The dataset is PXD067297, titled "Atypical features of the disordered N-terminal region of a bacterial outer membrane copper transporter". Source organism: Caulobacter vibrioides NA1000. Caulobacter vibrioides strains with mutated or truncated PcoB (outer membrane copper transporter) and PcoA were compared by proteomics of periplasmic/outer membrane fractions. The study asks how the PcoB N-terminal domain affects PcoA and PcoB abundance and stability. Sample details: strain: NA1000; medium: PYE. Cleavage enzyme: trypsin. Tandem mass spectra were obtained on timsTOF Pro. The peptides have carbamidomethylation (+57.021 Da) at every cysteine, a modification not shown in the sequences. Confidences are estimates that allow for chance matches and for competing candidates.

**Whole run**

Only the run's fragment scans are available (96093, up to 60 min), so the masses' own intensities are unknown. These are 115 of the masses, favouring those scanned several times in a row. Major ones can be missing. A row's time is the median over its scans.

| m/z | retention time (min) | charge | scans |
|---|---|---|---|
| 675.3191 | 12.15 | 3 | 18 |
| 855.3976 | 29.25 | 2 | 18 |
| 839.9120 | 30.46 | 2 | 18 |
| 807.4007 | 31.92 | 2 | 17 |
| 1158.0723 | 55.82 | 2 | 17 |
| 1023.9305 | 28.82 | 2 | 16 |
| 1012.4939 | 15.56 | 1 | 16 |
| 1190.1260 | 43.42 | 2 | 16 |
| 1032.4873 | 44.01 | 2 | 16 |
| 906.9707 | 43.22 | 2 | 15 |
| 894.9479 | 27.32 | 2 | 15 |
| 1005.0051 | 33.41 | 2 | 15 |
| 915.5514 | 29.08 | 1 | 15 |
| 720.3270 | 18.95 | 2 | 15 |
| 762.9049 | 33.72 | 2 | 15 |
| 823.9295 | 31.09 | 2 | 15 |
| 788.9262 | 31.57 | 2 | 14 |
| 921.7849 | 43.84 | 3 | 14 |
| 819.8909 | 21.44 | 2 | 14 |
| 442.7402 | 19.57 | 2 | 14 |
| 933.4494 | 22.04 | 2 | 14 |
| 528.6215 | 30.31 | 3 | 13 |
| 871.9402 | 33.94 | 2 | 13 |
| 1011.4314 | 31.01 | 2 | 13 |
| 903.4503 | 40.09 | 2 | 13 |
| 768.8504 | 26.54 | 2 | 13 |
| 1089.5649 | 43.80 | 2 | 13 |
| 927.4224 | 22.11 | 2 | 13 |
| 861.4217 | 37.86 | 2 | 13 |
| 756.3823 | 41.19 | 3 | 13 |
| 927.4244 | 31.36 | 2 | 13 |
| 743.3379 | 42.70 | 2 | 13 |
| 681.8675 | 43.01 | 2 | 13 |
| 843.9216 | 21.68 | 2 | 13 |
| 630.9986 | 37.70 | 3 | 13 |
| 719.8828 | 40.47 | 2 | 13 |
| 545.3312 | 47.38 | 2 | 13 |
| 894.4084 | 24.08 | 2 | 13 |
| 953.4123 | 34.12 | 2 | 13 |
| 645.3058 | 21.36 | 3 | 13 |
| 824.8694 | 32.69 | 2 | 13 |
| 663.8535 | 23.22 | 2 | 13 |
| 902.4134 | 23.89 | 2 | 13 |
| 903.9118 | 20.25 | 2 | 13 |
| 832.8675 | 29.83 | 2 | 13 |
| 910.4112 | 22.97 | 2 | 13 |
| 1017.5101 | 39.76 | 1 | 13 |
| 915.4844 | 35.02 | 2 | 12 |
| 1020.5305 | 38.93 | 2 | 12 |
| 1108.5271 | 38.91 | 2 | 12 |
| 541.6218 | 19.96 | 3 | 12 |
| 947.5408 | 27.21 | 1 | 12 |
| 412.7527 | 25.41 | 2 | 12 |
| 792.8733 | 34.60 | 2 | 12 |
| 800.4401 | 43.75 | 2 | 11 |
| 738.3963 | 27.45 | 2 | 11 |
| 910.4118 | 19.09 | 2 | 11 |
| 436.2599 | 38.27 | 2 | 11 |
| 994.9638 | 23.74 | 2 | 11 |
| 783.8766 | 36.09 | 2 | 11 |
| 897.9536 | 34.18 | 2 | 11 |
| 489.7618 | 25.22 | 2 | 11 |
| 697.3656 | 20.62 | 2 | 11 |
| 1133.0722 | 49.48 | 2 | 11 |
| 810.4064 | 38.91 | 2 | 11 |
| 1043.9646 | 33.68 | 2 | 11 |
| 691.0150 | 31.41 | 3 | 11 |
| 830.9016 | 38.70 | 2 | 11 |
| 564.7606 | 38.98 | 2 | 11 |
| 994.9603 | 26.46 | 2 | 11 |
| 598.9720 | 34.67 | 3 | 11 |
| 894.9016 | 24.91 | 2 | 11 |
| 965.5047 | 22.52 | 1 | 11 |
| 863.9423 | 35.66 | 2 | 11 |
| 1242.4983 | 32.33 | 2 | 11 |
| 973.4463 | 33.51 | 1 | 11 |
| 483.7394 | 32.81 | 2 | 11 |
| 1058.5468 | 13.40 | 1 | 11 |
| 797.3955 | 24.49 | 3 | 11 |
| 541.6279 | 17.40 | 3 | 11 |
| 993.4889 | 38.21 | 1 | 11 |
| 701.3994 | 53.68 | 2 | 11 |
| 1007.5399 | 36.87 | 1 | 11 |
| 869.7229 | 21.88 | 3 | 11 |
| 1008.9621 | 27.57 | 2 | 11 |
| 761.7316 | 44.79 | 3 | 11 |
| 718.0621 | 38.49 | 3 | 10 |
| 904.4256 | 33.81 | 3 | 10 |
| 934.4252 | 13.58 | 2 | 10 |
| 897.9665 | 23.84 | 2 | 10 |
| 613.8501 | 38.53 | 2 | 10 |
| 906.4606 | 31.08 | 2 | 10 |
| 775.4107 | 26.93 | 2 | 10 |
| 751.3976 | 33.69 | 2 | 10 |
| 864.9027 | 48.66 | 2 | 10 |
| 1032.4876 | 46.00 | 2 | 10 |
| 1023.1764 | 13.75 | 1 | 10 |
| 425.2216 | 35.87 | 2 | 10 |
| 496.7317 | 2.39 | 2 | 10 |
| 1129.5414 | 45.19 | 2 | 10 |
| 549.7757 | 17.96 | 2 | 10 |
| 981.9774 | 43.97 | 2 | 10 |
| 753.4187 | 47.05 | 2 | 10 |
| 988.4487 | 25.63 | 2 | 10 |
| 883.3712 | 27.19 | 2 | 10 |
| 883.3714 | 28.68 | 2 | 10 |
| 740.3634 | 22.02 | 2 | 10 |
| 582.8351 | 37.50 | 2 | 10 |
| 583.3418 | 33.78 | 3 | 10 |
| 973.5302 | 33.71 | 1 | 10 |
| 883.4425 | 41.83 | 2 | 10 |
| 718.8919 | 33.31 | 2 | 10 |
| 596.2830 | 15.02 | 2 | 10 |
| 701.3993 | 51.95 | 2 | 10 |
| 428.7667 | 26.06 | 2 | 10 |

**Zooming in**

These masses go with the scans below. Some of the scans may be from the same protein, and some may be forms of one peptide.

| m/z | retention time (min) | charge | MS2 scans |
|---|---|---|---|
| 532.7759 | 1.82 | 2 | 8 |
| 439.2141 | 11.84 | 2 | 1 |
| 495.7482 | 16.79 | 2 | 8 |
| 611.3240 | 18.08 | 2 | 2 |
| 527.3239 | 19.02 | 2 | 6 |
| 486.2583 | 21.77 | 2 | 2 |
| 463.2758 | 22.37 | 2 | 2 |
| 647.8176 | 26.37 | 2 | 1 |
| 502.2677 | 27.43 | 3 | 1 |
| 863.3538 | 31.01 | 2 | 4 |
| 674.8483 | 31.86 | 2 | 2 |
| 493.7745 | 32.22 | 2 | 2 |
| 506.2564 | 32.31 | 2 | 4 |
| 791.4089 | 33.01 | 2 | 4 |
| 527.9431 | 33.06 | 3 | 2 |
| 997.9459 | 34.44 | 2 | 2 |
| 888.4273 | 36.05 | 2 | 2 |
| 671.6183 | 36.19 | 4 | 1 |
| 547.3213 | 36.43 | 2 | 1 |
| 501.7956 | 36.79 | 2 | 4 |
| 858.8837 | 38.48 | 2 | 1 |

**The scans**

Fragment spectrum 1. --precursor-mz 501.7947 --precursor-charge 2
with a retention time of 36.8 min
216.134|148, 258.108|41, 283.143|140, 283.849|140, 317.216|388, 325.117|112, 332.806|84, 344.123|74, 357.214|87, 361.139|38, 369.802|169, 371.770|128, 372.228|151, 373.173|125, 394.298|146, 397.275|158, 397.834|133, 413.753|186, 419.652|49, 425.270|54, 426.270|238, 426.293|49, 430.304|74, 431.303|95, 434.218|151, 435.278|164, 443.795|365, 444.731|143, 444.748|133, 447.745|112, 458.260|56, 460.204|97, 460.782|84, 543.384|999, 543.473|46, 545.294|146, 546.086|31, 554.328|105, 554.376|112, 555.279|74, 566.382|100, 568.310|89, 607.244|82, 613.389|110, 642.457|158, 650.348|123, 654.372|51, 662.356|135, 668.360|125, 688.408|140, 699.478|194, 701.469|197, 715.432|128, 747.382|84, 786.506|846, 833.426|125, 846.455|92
Peak labels: y3 317.216 | int(SGVL) 357.214 | b4 361.139 | y4 430.304 | y9-H2O++ 435.278 | b5 460.204 | y5 543.384 | b6-H2O 555.279 | y6 642.457 | b7-H2O 668.360 | y7 699.478 | y8 786.506
Peptide: DTSGVLLLGK (near certain)
Protein: Pseudouridine synthase (CCNA_02059, A0A0H3C9P6)

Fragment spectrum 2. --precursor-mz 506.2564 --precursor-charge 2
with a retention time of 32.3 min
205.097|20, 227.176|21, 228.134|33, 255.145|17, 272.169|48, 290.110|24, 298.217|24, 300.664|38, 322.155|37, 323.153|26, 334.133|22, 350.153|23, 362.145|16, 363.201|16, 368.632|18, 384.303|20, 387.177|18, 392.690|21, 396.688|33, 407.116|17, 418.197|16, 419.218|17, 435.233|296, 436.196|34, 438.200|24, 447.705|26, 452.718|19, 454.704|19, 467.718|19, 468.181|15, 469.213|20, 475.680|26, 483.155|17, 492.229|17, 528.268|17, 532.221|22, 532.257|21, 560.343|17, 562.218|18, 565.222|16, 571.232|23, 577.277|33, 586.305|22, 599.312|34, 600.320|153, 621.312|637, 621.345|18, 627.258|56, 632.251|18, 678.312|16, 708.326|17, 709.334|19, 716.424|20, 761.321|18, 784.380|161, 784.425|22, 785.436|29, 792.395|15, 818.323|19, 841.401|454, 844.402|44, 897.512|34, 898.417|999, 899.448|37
Peak labels: b3 228.134 | y2-NH3 255.145 | y2 272.169 | y5++ 392.690 | y3 435.233 | b5 577.277 | y4 621.312 | y5 784.380 | y6 841.401 | y7 898.417
Peptide: IGGYWYPR (near certain)
Protein: NADPH-dependent 7-cyano-7-deazaguanine reductase (queF, B8H0X4)

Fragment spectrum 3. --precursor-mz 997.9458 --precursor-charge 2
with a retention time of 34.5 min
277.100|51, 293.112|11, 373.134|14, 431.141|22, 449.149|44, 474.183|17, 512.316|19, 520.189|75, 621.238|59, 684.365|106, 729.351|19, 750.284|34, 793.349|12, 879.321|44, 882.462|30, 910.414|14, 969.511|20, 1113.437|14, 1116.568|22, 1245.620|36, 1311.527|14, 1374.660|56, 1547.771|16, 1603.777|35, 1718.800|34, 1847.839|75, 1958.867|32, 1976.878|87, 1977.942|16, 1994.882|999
Peak labels: y2 277.100 | int(AGDE) 373.134 | y4-H2O 431.141 | y4 449.149 | b4 512.316 | y5 520.189 | y6 621.238 | b6 684.365 | b13-H2O++ 729.351 | y7 750.284 | y8 879.321 | b8 882.462 | b9 969.511 | y10 1113.437 | b10 1116.568 | b11 1245.620 | y12 1311.527 | b12 1374.660 | b15 1603.777 | b16 1718.800 | b17 1847.839 | precursor 1994.882
Peptide: LRLEGDPTSFEETAGDEE (near certain)
Protein: DUF3253 domain-containing protein (CCNA_03897, A0A0H3ICZ1)

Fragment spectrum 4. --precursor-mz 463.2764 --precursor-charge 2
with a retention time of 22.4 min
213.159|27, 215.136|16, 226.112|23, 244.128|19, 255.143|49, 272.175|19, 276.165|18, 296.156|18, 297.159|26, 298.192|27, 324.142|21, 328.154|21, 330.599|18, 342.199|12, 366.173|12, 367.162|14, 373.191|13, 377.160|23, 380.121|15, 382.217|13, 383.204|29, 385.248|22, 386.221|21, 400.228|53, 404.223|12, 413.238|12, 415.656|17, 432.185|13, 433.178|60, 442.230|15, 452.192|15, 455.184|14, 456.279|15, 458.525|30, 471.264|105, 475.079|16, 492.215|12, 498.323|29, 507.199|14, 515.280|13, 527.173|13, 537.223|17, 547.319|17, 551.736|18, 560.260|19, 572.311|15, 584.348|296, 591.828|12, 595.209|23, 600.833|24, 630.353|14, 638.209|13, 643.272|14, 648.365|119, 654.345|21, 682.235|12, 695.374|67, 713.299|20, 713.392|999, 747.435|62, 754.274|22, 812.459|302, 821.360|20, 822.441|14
Peak labels: b2 213.159 | y2-NH3 255.143 | b3 342.199 | y3-H2O 382.217 | y3-NH3 383.204 | y3 400.228 | int(VEIA) 413.238 | int(EIAQ) 442.230 | y4 471.264 | y5 584.348 | y6-H2O 695.374 | y6 713.392 | y7 812.459
Peptide: IVEIAQPR (near certain)
Protein: NADPH-dependent 7-cyano-7-deazaguanine reductase (queF, B8H0X4)

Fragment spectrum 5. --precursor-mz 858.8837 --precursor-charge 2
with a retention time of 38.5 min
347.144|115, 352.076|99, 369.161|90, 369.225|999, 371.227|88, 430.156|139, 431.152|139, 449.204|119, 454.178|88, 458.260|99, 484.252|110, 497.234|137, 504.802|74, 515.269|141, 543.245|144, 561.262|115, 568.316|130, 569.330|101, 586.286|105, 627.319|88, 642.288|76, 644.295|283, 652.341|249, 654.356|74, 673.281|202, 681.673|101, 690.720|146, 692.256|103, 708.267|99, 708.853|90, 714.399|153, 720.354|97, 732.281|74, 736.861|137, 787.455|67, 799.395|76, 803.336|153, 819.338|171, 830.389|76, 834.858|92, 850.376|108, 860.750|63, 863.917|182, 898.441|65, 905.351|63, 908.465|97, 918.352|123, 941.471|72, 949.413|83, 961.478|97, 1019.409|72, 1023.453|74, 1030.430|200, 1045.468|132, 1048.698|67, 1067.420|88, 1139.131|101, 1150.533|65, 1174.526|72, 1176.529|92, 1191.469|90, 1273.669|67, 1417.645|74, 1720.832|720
Peak labels: y3 369.225 | b4 430.156 | y8-NH3++ 449.204 | y4 484.252 | b5 543.245 | y11++ 644.295 | y6 652.341 | y7 799.395 | b7 803.336 | precursor-NH3++ 850.376 | b8 918.352 | y9 1045.468 | y10 1174.526
Peptide: ADDQLEMDFPADPPR (near certain)
Protein: Uncharacterized isomerase CC_3221 (CC_3221, Q9A3I3)

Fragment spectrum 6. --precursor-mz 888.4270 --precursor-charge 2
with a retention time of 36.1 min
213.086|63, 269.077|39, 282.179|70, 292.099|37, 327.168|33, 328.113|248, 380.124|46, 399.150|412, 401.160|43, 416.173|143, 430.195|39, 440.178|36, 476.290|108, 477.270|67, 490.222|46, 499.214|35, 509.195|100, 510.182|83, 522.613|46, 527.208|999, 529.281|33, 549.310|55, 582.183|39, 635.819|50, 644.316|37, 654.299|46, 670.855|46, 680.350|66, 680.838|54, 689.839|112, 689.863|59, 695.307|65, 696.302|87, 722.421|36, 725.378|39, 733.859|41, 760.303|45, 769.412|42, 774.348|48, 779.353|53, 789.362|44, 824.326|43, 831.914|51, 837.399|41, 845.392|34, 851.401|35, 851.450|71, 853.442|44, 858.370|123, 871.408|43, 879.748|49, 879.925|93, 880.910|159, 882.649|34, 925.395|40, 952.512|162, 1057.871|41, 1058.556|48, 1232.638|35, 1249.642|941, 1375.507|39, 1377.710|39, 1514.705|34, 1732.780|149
Peak labels: b2 213.086 | b3 328.113 | b4 399.150 | y4 476.290 | a5 499.214 | b5-H2O 509.195 | b5-NH3 510.182 | b5 527.208 | y12-H2O++ 680.350 | y12-NH3++ 680.838 | b7 695.307 | y6 722.421 | b8 824.326 | y7 851.450 | precursor-NH3++ 879.925 | b9 925.395 | y8 952.512 | y11-NH3 1232.638 | y11 1249.642 | y12 1377.710 | b14 1514.705
Peptide: DPDAQPAETEFVTISR (near certain)
Protein: Pseudouridine synthase (CCNA_02059, A0A0H3C9P6)

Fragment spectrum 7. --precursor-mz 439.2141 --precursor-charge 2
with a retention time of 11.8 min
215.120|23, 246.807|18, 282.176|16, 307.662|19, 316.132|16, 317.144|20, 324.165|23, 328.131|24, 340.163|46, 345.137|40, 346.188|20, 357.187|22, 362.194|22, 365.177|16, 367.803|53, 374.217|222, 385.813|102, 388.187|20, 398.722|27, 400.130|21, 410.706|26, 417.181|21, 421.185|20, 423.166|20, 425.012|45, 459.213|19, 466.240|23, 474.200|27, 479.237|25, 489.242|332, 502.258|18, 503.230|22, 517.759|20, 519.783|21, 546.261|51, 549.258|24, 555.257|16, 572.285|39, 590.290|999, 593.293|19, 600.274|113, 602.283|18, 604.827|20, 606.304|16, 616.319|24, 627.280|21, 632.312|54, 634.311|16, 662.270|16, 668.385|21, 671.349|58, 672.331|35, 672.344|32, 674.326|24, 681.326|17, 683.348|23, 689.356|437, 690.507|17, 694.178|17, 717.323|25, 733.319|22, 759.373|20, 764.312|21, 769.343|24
Peak labels: y3-NH3 357.187 | y3 374.217 | y7++ 410.706 | y4 489.242 | y5-H2O 572.285 | y5 590.290 | y6-H2O 671.349 | y6-NH3 672.331 | y6 689.356
Peptide: GMVTDQAR (near certain)
Protein: FeS assembly protein SufD (sufD, A0A0H3C7S9)

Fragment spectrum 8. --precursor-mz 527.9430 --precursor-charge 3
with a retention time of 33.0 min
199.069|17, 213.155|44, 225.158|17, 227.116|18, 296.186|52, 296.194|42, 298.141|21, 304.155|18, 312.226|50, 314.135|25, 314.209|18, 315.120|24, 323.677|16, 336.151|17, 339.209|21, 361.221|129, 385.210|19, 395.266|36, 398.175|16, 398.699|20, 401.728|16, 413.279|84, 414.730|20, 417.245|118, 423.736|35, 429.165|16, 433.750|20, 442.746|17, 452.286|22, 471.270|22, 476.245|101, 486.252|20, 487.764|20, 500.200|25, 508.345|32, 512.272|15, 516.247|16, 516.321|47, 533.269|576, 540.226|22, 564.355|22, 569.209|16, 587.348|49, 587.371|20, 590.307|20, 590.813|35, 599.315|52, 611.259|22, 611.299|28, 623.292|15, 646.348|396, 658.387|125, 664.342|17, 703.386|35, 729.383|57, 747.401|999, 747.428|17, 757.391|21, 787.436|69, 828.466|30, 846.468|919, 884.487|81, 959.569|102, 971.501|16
Peak labels: y2 304.155 | b4 385.210 | y3 417.245 | y8++ 442.746 | y9++ 486.252 | y4 516.321 | y5 587.348 | y11-H2O++ 590.307 | y11++ 599.315 | b6 611.299 | y6 658.387 | y7 787.436 | y8 884.487 | y9 971.501
Peptide: VVDAPESPEAAVLER (very likely)
Protein: NADPH-dependent 7-cyano-7-deazaguanine reductase (queF, B8H0X4)

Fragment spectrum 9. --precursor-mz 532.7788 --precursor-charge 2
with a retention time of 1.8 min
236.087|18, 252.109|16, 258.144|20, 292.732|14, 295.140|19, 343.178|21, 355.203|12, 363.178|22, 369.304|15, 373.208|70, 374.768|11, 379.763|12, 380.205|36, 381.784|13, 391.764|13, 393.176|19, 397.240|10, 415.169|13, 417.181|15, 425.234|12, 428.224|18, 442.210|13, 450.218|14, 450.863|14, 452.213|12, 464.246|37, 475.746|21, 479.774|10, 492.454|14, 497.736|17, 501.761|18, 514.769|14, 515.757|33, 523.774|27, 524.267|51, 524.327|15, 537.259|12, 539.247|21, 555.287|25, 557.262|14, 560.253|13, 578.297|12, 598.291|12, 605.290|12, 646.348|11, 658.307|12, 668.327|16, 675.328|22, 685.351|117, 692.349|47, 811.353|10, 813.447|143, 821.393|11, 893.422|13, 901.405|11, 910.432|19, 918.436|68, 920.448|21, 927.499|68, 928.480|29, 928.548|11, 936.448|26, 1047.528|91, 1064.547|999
Peak labels: b2 252.109 | y2-H2O 258.144 | y6++ 343.178 | y3-H2O 355.203 | b3-NH3 363.178 | y3 373.208 | b3 380.205 | y8++ 464.246 | precursor-H2O++ 523.774 | precursor-NH3++ 524.267 | int(PTNPE) 539.247 | b5 578.297 | y6-NH3 668.327 | b6-NH3 675.328 | y6 685.351 | b6 692.349 | y7 813.447 | b8-NH3 901.405 | b8 918.436 | y8 927.499 | precursor 1064.547
Peptide: HNKPTNPEK (near certain)
Protein: DUF3253 domain-containing protein (CCNA_03897, A0A0H3ICZ1)

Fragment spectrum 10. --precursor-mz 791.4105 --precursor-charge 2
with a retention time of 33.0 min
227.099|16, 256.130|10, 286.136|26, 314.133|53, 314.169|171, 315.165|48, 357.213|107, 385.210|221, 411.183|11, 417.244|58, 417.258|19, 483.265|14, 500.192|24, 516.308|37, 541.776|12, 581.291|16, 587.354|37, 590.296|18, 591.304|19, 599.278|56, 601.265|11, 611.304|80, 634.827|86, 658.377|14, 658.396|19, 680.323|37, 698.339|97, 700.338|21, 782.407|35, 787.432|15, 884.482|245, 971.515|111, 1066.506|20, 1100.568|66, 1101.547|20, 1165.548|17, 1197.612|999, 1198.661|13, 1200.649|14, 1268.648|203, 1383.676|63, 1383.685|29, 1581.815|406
Same neutral mass as scan 8, at another charge and at about the same time. Recurring here: that scan's b6, y3, y4, y5, y6, y7, y8 and y9.
Peak labels: int(PES) 314.133 | b3 314.169 | a4 357.213 | b4 385.210 | y3 417.244 | y4 516.308 | y10-H2O++ 541.776 | y5 587.354 | y11-H2O++ 590.296 | b6 611.304 | y12++ 634.827 | y6 658.396 | b7-H2O 680.323 | b7 698.339 | precursor-H2O++ 782.407 | y7 787.432 | y8 884.482 | y9 971.515 | b11 1066.506 | y10 1100.568 | y11 1197.612 | y12 1268.648 | y13 1383.676 | precursor 1581.815
Peptide: VVDAPESPEAAVLER (near certain)
Protein: NADPH-dependent 7-cyano-7-deazaguanine reductase (queF, B8H0X4)

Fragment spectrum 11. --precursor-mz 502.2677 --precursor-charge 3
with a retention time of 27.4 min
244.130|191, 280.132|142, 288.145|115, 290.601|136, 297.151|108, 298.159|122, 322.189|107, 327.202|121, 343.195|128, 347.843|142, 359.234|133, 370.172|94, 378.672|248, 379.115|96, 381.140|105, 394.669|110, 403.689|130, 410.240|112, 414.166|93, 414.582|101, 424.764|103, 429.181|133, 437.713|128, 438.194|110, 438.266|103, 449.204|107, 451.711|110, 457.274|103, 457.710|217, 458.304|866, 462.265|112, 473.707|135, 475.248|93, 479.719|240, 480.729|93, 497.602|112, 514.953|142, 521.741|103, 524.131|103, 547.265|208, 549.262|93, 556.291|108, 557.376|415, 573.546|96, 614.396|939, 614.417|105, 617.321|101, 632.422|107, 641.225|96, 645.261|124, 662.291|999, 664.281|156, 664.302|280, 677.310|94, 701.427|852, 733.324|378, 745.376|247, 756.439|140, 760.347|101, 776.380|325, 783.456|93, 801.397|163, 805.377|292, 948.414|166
Peak labels: int(SGV) 244.130 | b2 288.145 | int(GVVA) 327.202 | int(SGVV) 343.195 | y3 359.234 | y4 458.304 | b5 547.265 | y5 557.376 | y6 614.396 | b6-NH3 645.261 | b6 662.291 | y7 701.427 | b7 733.324 | b10 948.414
Peptide: RMTASDAASGVVALR (near certain)
Protein: FeS assembly protein SufD (sufD, A0A0H3C7S9)

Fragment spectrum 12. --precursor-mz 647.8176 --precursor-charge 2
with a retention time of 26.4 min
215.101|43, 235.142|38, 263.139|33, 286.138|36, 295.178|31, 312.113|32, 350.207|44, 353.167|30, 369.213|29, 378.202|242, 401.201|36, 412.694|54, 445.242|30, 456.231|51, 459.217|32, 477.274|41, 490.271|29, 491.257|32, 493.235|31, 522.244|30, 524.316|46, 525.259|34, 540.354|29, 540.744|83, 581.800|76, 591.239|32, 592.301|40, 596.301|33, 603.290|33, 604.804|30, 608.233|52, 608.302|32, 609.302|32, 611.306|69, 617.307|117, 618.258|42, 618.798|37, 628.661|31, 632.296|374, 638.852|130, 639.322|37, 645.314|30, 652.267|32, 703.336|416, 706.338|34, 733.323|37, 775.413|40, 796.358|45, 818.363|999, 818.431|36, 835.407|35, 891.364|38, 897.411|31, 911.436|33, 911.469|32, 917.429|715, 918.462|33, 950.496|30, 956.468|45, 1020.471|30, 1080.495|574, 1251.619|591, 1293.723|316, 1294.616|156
Peak labels: int(VD) 215.101 | int(YV-CO) 235.142 | int(YV) 263.139 | int(VDA) 286.138 | a3 350.207 | b3 378.202 | y9++ 459.217 | b4 477.274 | y10++ 540.744 | b5 592.301 | y6 632.296 | b6-H2O 645.314 | y7 703.336 | y8 818.363 | y9 917.429 | y10 1080.495
Peptide: TLYVDAGEDGVR (very likely)
Protein: Pseudouridine synthase (CCNA_02059, A0A0H3C9P6)

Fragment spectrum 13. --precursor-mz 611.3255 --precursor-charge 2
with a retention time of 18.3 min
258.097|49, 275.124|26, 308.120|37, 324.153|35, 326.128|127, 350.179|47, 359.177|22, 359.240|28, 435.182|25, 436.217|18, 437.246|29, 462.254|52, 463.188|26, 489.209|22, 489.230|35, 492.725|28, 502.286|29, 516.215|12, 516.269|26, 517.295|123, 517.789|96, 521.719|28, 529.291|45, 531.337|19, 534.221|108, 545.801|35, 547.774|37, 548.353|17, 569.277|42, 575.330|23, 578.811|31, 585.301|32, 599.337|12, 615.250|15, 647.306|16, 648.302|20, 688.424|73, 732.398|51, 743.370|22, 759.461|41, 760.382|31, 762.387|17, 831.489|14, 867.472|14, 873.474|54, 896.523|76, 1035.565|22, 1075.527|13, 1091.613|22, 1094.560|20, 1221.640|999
Peak labels: b3-H2O 308.120 | b6++ 324.153 | b3 326.128 | b8++ 437.246 | y4 462.254 | b4 463.188 | b5-H2O 516.215 | y9++ 517.295 | b5 534.221 | y10++ 545.801 | y5 575.330 | b6 647.306 | y6 688.424 | a7 732.398 | y7 759.461 | b7 760.382 | b8 873.474 | y8 896.523 | b10 1075.527 | precursor 1221.640
Peptide: MGHHALILSDK (near certain)
Protein: FeS assembly protein SufD (sufD, A0A0H3C7S9)

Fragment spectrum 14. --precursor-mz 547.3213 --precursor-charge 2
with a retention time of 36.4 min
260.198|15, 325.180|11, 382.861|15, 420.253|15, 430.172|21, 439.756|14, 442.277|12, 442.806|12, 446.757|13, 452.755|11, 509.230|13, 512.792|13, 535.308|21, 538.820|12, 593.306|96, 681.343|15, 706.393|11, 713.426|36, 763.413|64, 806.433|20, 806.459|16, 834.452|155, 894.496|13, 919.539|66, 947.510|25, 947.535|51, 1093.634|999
Peak labels: y2 260.198 | b5 593.306 | b6 706.393 | y7 713.426 | b7 763.413 | a8 806.459 | b8 834.452 | a9 919.539 | b9 947.535
Peptide: (-17.03)-QLRPDLGALK (near certain)
Protein: Uncharacterized isomerase CC_3221 (CC_3221, Q9A3I3)

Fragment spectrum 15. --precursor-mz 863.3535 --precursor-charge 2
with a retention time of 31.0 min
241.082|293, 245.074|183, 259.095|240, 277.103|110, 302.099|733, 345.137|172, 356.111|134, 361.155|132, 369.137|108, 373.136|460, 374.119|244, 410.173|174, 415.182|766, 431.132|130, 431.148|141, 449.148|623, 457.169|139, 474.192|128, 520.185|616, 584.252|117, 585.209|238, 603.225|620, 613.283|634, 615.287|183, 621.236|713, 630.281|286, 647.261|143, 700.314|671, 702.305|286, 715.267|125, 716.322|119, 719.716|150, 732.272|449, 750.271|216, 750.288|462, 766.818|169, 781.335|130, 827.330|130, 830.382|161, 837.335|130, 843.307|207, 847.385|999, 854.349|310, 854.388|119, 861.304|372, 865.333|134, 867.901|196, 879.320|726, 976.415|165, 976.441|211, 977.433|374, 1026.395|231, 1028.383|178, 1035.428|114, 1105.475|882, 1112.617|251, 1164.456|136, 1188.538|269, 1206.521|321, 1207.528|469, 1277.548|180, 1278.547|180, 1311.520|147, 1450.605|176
Relative to scan 3, this peptide measures about 269.18 Da lighter. Shared peaks include that scan's y2, y4, y5, y6, y7, y8 and y12. Moved by the same mass: scan 3's b6 to 415.182 (b4 here), b8 to 613.283 (b6 here), b9 to 700.314 (b7 here), b10 to 847.385 (b8 here), b11 to 976.415 (b9 here).
Peak labels: y2-H2O 259.095 | y2 277.103 | int(EGD) 302.099 | int(TAGD) 345.137 | int(AGDE) 373.136 | y3-H2O 374.119 | b4 415.182 | y4-H2O 431.148 | y4 449.148 | y5 520.185 | y6-H2O 603.225 | b6 613.283 | y6 621.236 | b7 700.314 | y7-H2O 732.272 | y7 750.271 | b8 847.385 | precursor-H2O++ 854.349 | y8-H2O 861.304 | y8 879.320 | b9 976.415 | y9 1026.395 | b10 1105.475 | b11 1206.521 | b11 iso1 1207.528 | b12 1277.548 | b12 iso1 1278.547 | y12 1311.520
Peptide: LEGDPTSFEETAGDEE (near certain)
Protein: DUF3253 domain-containing protein (CCNA_03897, A0A0H3ICZ1)

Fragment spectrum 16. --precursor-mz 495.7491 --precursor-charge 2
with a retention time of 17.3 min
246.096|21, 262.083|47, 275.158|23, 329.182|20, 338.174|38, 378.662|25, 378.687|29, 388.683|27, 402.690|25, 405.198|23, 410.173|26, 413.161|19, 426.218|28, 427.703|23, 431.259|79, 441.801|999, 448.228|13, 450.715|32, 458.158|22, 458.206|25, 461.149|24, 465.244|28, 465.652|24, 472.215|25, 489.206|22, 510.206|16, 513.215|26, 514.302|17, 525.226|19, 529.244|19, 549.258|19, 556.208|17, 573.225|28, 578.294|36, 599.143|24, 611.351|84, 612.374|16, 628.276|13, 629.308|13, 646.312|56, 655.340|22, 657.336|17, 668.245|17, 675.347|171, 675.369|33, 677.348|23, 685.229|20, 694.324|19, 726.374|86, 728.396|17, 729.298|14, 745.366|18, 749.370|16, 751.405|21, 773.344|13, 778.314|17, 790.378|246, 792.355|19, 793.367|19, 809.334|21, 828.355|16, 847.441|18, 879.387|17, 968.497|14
Peak labels: y6++ 338.174 | y4 431.259 | y5 578.294 | y6-CH4SO 611.351 | y6 675.347 | y7-CH4SO 726.374 | b7 773.344 | y7 790.378
Peptide: SIDPM(+15.99)NVAK (near certain)
Protein: DUF3253 domain-containing protein (CCNA_03897, A0A0H3ICZ1)

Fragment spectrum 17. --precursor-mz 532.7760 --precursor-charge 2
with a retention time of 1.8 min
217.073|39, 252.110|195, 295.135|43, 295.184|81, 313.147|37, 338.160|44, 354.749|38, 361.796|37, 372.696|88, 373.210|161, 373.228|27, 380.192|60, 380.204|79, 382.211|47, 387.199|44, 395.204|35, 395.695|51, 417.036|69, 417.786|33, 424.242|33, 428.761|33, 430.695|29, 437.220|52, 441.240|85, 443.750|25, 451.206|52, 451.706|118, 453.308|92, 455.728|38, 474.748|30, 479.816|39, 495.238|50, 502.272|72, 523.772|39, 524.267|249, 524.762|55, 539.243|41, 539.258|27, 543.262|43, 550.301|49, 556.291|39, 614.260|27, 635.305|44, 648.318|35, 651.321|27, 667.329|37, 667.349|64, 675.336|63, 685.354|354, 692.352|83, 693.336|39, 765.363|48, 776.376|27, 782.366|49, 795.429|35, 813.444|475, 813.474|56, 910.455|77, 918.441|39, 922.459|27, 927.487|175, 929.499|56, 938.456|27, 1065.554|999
Same precursor as scan 9 and at about the same time. Recurring here: scan 9's b2, b3, b6, b8, y3, y6, y7 and y8.
Peak labels: b2 252.110 | b6-NH3++ 338.160 | y3 373.210 | b3 380.204 | b7++ 395.204 | b8-NH3++ 451.206 | y8-NH3++ 455.728 | precursor-H2O++ 523.772 | precursor-NH3++ 524.267 | int(PTNPE) 539.243 | y6-H2O 667.349 | y6 685.354 | b6 692.352 | y7-H2O 795.429 | y7 813.444 | y8-NH3 910.455 | b8 918.441 | y8 927.487
Peptide: HNKPTNPEK (near certain)
Protein: DUF3253 domain-containing protein (CCNA_03897, A0A0H3ICZ1)

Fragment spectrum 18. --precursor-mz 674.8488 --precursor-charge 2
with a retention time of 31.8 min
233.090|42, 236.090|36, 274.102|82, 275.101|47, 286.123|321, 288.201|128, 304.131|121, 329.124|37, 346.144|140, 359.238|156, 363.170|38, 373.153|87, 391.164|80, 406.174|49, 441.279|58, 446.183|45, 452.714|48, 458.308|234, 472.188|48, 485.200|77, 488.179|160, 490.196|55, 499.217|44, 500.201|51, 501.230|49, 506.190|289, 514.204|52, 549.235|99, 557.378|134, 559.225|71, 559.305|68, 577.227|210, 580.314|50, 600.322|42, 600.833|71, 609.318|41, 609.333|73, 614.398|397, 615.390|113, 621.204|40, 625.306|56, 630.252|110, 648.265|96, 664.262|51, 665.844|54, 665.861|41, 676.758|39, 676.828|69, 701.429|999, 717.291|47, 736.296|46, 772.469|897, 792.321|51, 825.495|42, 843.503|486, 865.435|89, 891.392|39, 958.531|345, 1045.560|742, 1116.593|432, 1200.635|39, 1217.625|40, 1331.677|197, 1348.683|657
Against scan 11, the neutral mass is about 156.10 Da lighter. Shared peaks include that scan's y3, y4, y5, y6 and y7. Shifted by that mass: that scan's b5 to 391.164 (b4 here), b6 to 506.190 (b5 here), b7 to 577.227 (b6 here), b10 to 792.321 (b9 here).
Peak labels: int(ASD) 274.102 | b3-H2O 286.123 | y2 288.201 | b3 304.131 | y3 359.238 | a4 363.170 | b4-H2O 373.153 | b4 391.164 | y4-NH3 441.279 | y4 458.308 | b5-H2O 488.179 | b5 506.190 | a6 549.235 | y5 557.378 | b6-H2O 559.225 | b6 577.227 | y13-H2O++ 600.322 | y13++ 609.333 | y6 614.398 | b7-H2O 630.252 | b7 648.265 | precursor-H2O++ 665.844 | y7 701.429 | b8-H2O 717.291 | y8 772.469 | b9 792.321 | y9-H2O 825.495 | y9 843.503 | b10 891.392 | y10 958.531 | y11 1045.560 | y12 1116.593 | y13-NH3 1200.635 | precursor 1348.683
Peptide: MTASDAASGVVALR (near certain)
Protein: FeS assembly protein SufD (sufD, A0A0H3C7S9)

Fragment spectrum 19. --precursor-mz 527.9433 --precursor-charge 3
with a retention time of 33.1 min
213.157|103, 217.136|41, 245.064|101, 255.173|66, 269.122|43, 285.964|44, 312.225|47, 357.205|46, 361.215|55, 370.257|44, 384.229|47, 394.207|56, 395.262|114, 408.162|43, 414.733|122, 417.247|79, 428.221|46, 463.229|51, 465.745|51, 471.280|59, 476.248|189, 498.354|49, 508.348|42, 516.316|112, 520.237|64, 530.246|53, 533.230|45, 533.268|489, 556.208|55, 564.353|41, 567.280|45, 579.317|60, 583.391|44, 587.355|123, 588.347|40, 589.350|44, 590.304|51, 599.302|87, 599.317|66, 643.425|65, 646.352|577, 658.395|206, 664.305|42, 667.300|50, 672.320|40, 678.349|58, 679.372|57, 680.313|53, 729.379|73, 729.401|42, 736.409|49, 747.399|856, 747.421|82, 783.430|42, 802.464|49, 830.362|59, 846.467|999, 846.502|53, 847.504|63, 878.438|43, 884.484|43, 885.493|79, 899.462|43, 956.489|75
The same precursor as scan 8 and at about the same time. Shared peaks include that scan's y3, y4, y5, y6, y8 and y11++.
Peak labels: y3 417.247 | y4 516.316 | y5 587.355 | y11-H2O++ 590.304 | y11++ 599.302 | y6 658.395 | y8 884.484
Peptide: VVDAPESPEAAVLER (very likely)
Protein: NADPH-dependent 7-cyano-7-deazaguanine reductase (queF, B8H0X4)

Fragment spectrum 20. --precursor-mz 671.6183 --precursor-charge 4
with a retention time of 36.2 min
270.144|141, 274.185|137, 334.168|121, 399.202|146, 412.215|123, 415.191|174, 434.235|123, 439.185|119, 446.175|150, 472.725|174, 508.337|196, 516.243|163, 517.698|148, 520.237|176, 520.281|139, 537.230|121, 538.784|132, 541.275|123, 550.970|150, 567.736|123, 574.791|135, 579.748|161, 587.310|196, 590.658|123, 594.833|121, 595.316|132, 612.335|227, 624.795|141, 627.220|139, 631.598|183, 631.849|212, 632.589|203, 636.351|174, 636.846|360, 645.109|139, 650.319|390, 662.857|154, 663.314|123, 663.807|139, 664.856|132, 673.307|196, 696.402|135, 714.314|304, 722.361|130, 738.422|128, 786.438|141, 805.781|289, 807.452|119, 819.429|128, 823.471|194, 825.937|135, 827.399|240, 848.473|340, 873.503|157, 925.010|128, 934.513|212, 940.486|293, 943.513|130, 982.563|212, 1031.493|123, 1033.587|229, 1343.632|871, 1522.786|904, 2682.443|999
Peak labels: b5 399.202 | y9++ 520.281 | y15+++ 550.970 | y6 714.314 | b8 722.361 | y15++ 825.937 | y7 827.399 | y17++ 925.010 | b10 934.513 | y8 940.486 | b11 1033.587 | y14 1522.786
Peptide: AAQGASHVIVVKPGESLVLLESHEGR (very likely)
Protein: FeS assembly protein SufD (sufD, A0A0H3C7S9)

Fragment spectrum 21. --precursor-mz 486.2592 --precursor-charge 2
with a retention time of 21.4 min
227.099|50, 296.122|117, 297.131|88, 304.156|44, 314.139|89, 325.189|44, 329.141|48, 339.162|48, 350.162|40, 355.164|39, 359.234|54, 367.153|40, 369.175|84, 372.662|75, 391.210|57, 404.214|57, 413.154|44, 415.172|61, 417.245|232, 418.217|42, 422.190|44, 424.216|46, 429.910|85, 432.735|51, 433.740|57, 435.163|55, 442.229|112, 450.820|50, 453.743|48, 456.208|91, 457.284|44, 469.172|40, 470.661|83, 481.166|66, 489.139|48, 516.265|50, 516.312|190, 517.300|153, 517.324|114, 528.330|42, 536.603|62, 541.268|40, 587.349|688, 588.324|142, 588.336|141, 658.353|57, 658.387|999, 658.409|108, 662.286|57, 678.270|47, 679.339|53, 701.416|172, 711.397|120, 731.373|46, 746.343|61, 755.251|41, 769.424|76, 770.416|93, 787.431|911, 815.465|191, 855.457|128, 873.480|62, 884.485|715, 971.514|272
Against scan 10, the neutral mass is about 610.30 Da lighter. Shared peaks include that scan's y3, y4, y5, y6, y7 and y8. Moved by the same mass: scan 10's b11 to 456.208 (b5 here).
Peak labels: b3-H2O 296.122 | int(PEAA) 369.175 | y3 417.245 | y8-H2O++ 433.740 | b5 456.208 | y4 516.312 | y5 587.349 | y6 658.387 | y7-H2O 769.424 | y7 787.431 | y8 884.485 | precursor 971.514
Peptide: SPEAAVLER (near certain)
Protein: NADPH-dependent 7-cyano-7-deazaguanine reductase (queF, B8H0X4)

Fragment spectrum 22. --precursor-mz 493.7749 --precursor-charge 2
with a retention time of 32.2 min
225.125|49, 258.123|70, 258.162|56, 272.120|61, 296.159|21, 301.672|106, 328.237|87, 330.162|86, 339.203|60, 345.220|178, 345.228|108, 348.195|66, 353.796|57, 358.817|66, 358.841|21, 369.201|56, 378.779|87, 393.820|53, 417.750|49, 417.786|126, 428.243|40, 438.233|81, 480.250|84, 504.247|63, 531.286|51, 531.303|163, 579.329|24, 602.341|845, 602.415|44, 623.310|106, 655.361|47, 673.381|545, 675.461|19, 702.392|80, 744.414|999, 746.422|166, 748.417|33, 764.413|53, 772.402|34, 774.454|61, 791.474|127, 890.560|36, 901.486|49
Peak labels: b2-H2O 225.125 | int(AW) 258.123 | b3-H2O 296.159 | y5++ 301.672 | y3 345.228 | b5-H2O 438.233 | y4 531.303 | y5 602.341 | y6 673.381 | y7 744.414
Peptide: ELAAAWVAR (near certain)
Protein: FeS assembly protein SufD (sufD, A0A0H3C7S9)

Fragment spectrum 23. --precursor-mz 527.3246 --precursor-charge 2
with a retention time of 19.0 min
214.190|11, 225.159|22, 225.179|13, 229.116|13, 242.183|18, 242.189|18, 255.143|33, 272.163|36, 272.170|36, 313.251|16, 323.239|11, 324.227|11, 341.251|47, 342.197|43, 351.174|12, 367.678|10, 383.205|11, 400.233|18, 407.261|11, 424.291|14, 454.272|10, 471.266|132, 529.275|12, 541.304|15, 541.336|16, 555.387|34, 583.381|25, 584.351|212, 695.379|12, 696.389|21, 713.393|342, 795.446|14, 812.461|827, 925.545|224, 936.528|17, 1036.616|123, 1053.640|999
Against scan 4, the neutral mass is about 128.10 Da heavier. Shared peaks include scan 4's y3, y4, y5, y6 and y7. Shifted by that mass: that scan's b2 to 341.251 (b3 here).
Peak labels: a2 214.190 | b2-NH3 225.159 | int(VE) 229.116 | b2 242.189 | y2-NH3 255.143 | y2 272.170 | b3-NH3 324.227 | b3 341.251 | y3-NH3 383.205 | y3 400.233 | y8-H2O++ 454.272 | y4 471.266 | a5 555.387 | b5 583.381 | y5 584.351 | y6-H2O 695.379 | y6 713.393 | y7 812.461 | y8 925.545 | precursor 1053.640
Peptide: KIVEIAQPR (near certain)
Protein: NADPH-dependent 7-cyano-7-deazaguanine reductase (queF, B8H0X4)

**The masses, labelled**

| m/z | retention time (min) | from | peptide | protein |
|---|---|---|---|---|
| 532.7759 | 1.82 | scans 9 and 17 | HNKPTNPEK | DUF3253 domain-containing protein (A0A0H3ICZ1) |
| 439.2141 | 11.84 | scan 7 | GMVTDQAR | sufD |
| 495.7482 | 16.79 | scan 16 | SIDPM(+15.99)NVAK | DUF3253 domain-containing protein (A0A0H3ICZ1) |
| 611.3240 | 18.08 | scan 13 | MGHHALILSDK | sufD |
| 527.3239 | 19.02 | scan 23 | KIVEIAQPR | queF |
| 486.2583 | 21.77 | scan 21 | SPEAAVLER | queF |
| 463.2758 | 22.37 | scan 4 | IVEIAQPR | queF |
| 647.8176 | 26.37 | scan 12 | TLYVDAGEDGVR | Pseudouridine synthase (A0A0H3C9P6) |
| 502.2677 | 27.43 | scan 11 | RMTASDAASGVVALR | sufD |
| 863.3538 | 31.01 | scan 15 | LEGDPTSFEETAGDEE | DUF3253 domain-containing protein (A0A0H3ICZ1) |
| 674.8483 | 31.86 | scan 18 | MTASDAASGVVALR | sufD |
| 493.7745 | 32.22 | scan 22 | ELAAAWVAR | sufD |
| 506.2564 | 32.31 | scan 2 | IGGYWYPR | queF |
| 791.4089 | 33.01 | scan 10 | VVDAPESPEAAVLER | queF |
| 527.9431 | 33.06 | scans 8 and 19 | VVDAPESPEAAVLER | queF |
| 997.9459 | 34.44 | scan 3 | LRLEGDPTSFEETAGDEE | DUF3253 domain-containing protein (A0A0H3ICZ1) |
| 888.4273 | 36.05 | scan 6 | DPDAQPAETEFVTISR | Pseudouridine synthase (A0A0H3C9P6) |
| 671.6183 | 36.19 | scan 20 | AAQGASHVIVVKPGESLVLLESHEGR | sufD |
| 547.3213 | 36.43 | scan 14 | (-17.03)-QLRPDLGALK | CC_3221 |
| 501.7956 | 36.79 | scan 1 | DTSGVLLLGK | Pseudouridine synthase (A0A0H3C9P6) |
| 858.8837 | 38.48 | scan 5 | ADDQLEMDFPADPPR | CC_3221 |

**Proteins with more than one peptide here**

- Scans 1, 6 and 12: 3 peptides of Pseudouridine synthase (CCNA_02059, A0A0H3C9P6). These scans cover residues 8-19, 144-153 and 211-226 of its 331 residues.
- Scans 2, 4, 8, 10, 19, 21 and 23: 5 peptides of NADPH-dependent 7-cyano-7-deazaguanine reductase (queF, B8H0X4). These scans cover residues 12-26, 100-108 and 112-119 of its 151 residues.
- Scans 3, 9, 15, 16 and 17: 4 peptides of DUF3253 domain-containing protein (CCNA_03897, A0A0H3ICZ1). These scans cover residues 21-29, 61-69 and 78-95 of its 95 residues.
- Scans 5 and 14: 2 peptides of Uncharacterized isomerase CC_3221 (CC_3221, Q9A3I3). These scans cover residues 108-122 and 159-168 of its 275 residues.
- Scans 7, 11, 13, 18, 20 and 22: 6 peptides of FeS assembly protein SufD (sufD, A0A0H3C7S9). These scans cover residues 66-80, 88-113, 223-230, 250-260 and 328-336 of its 342 residues.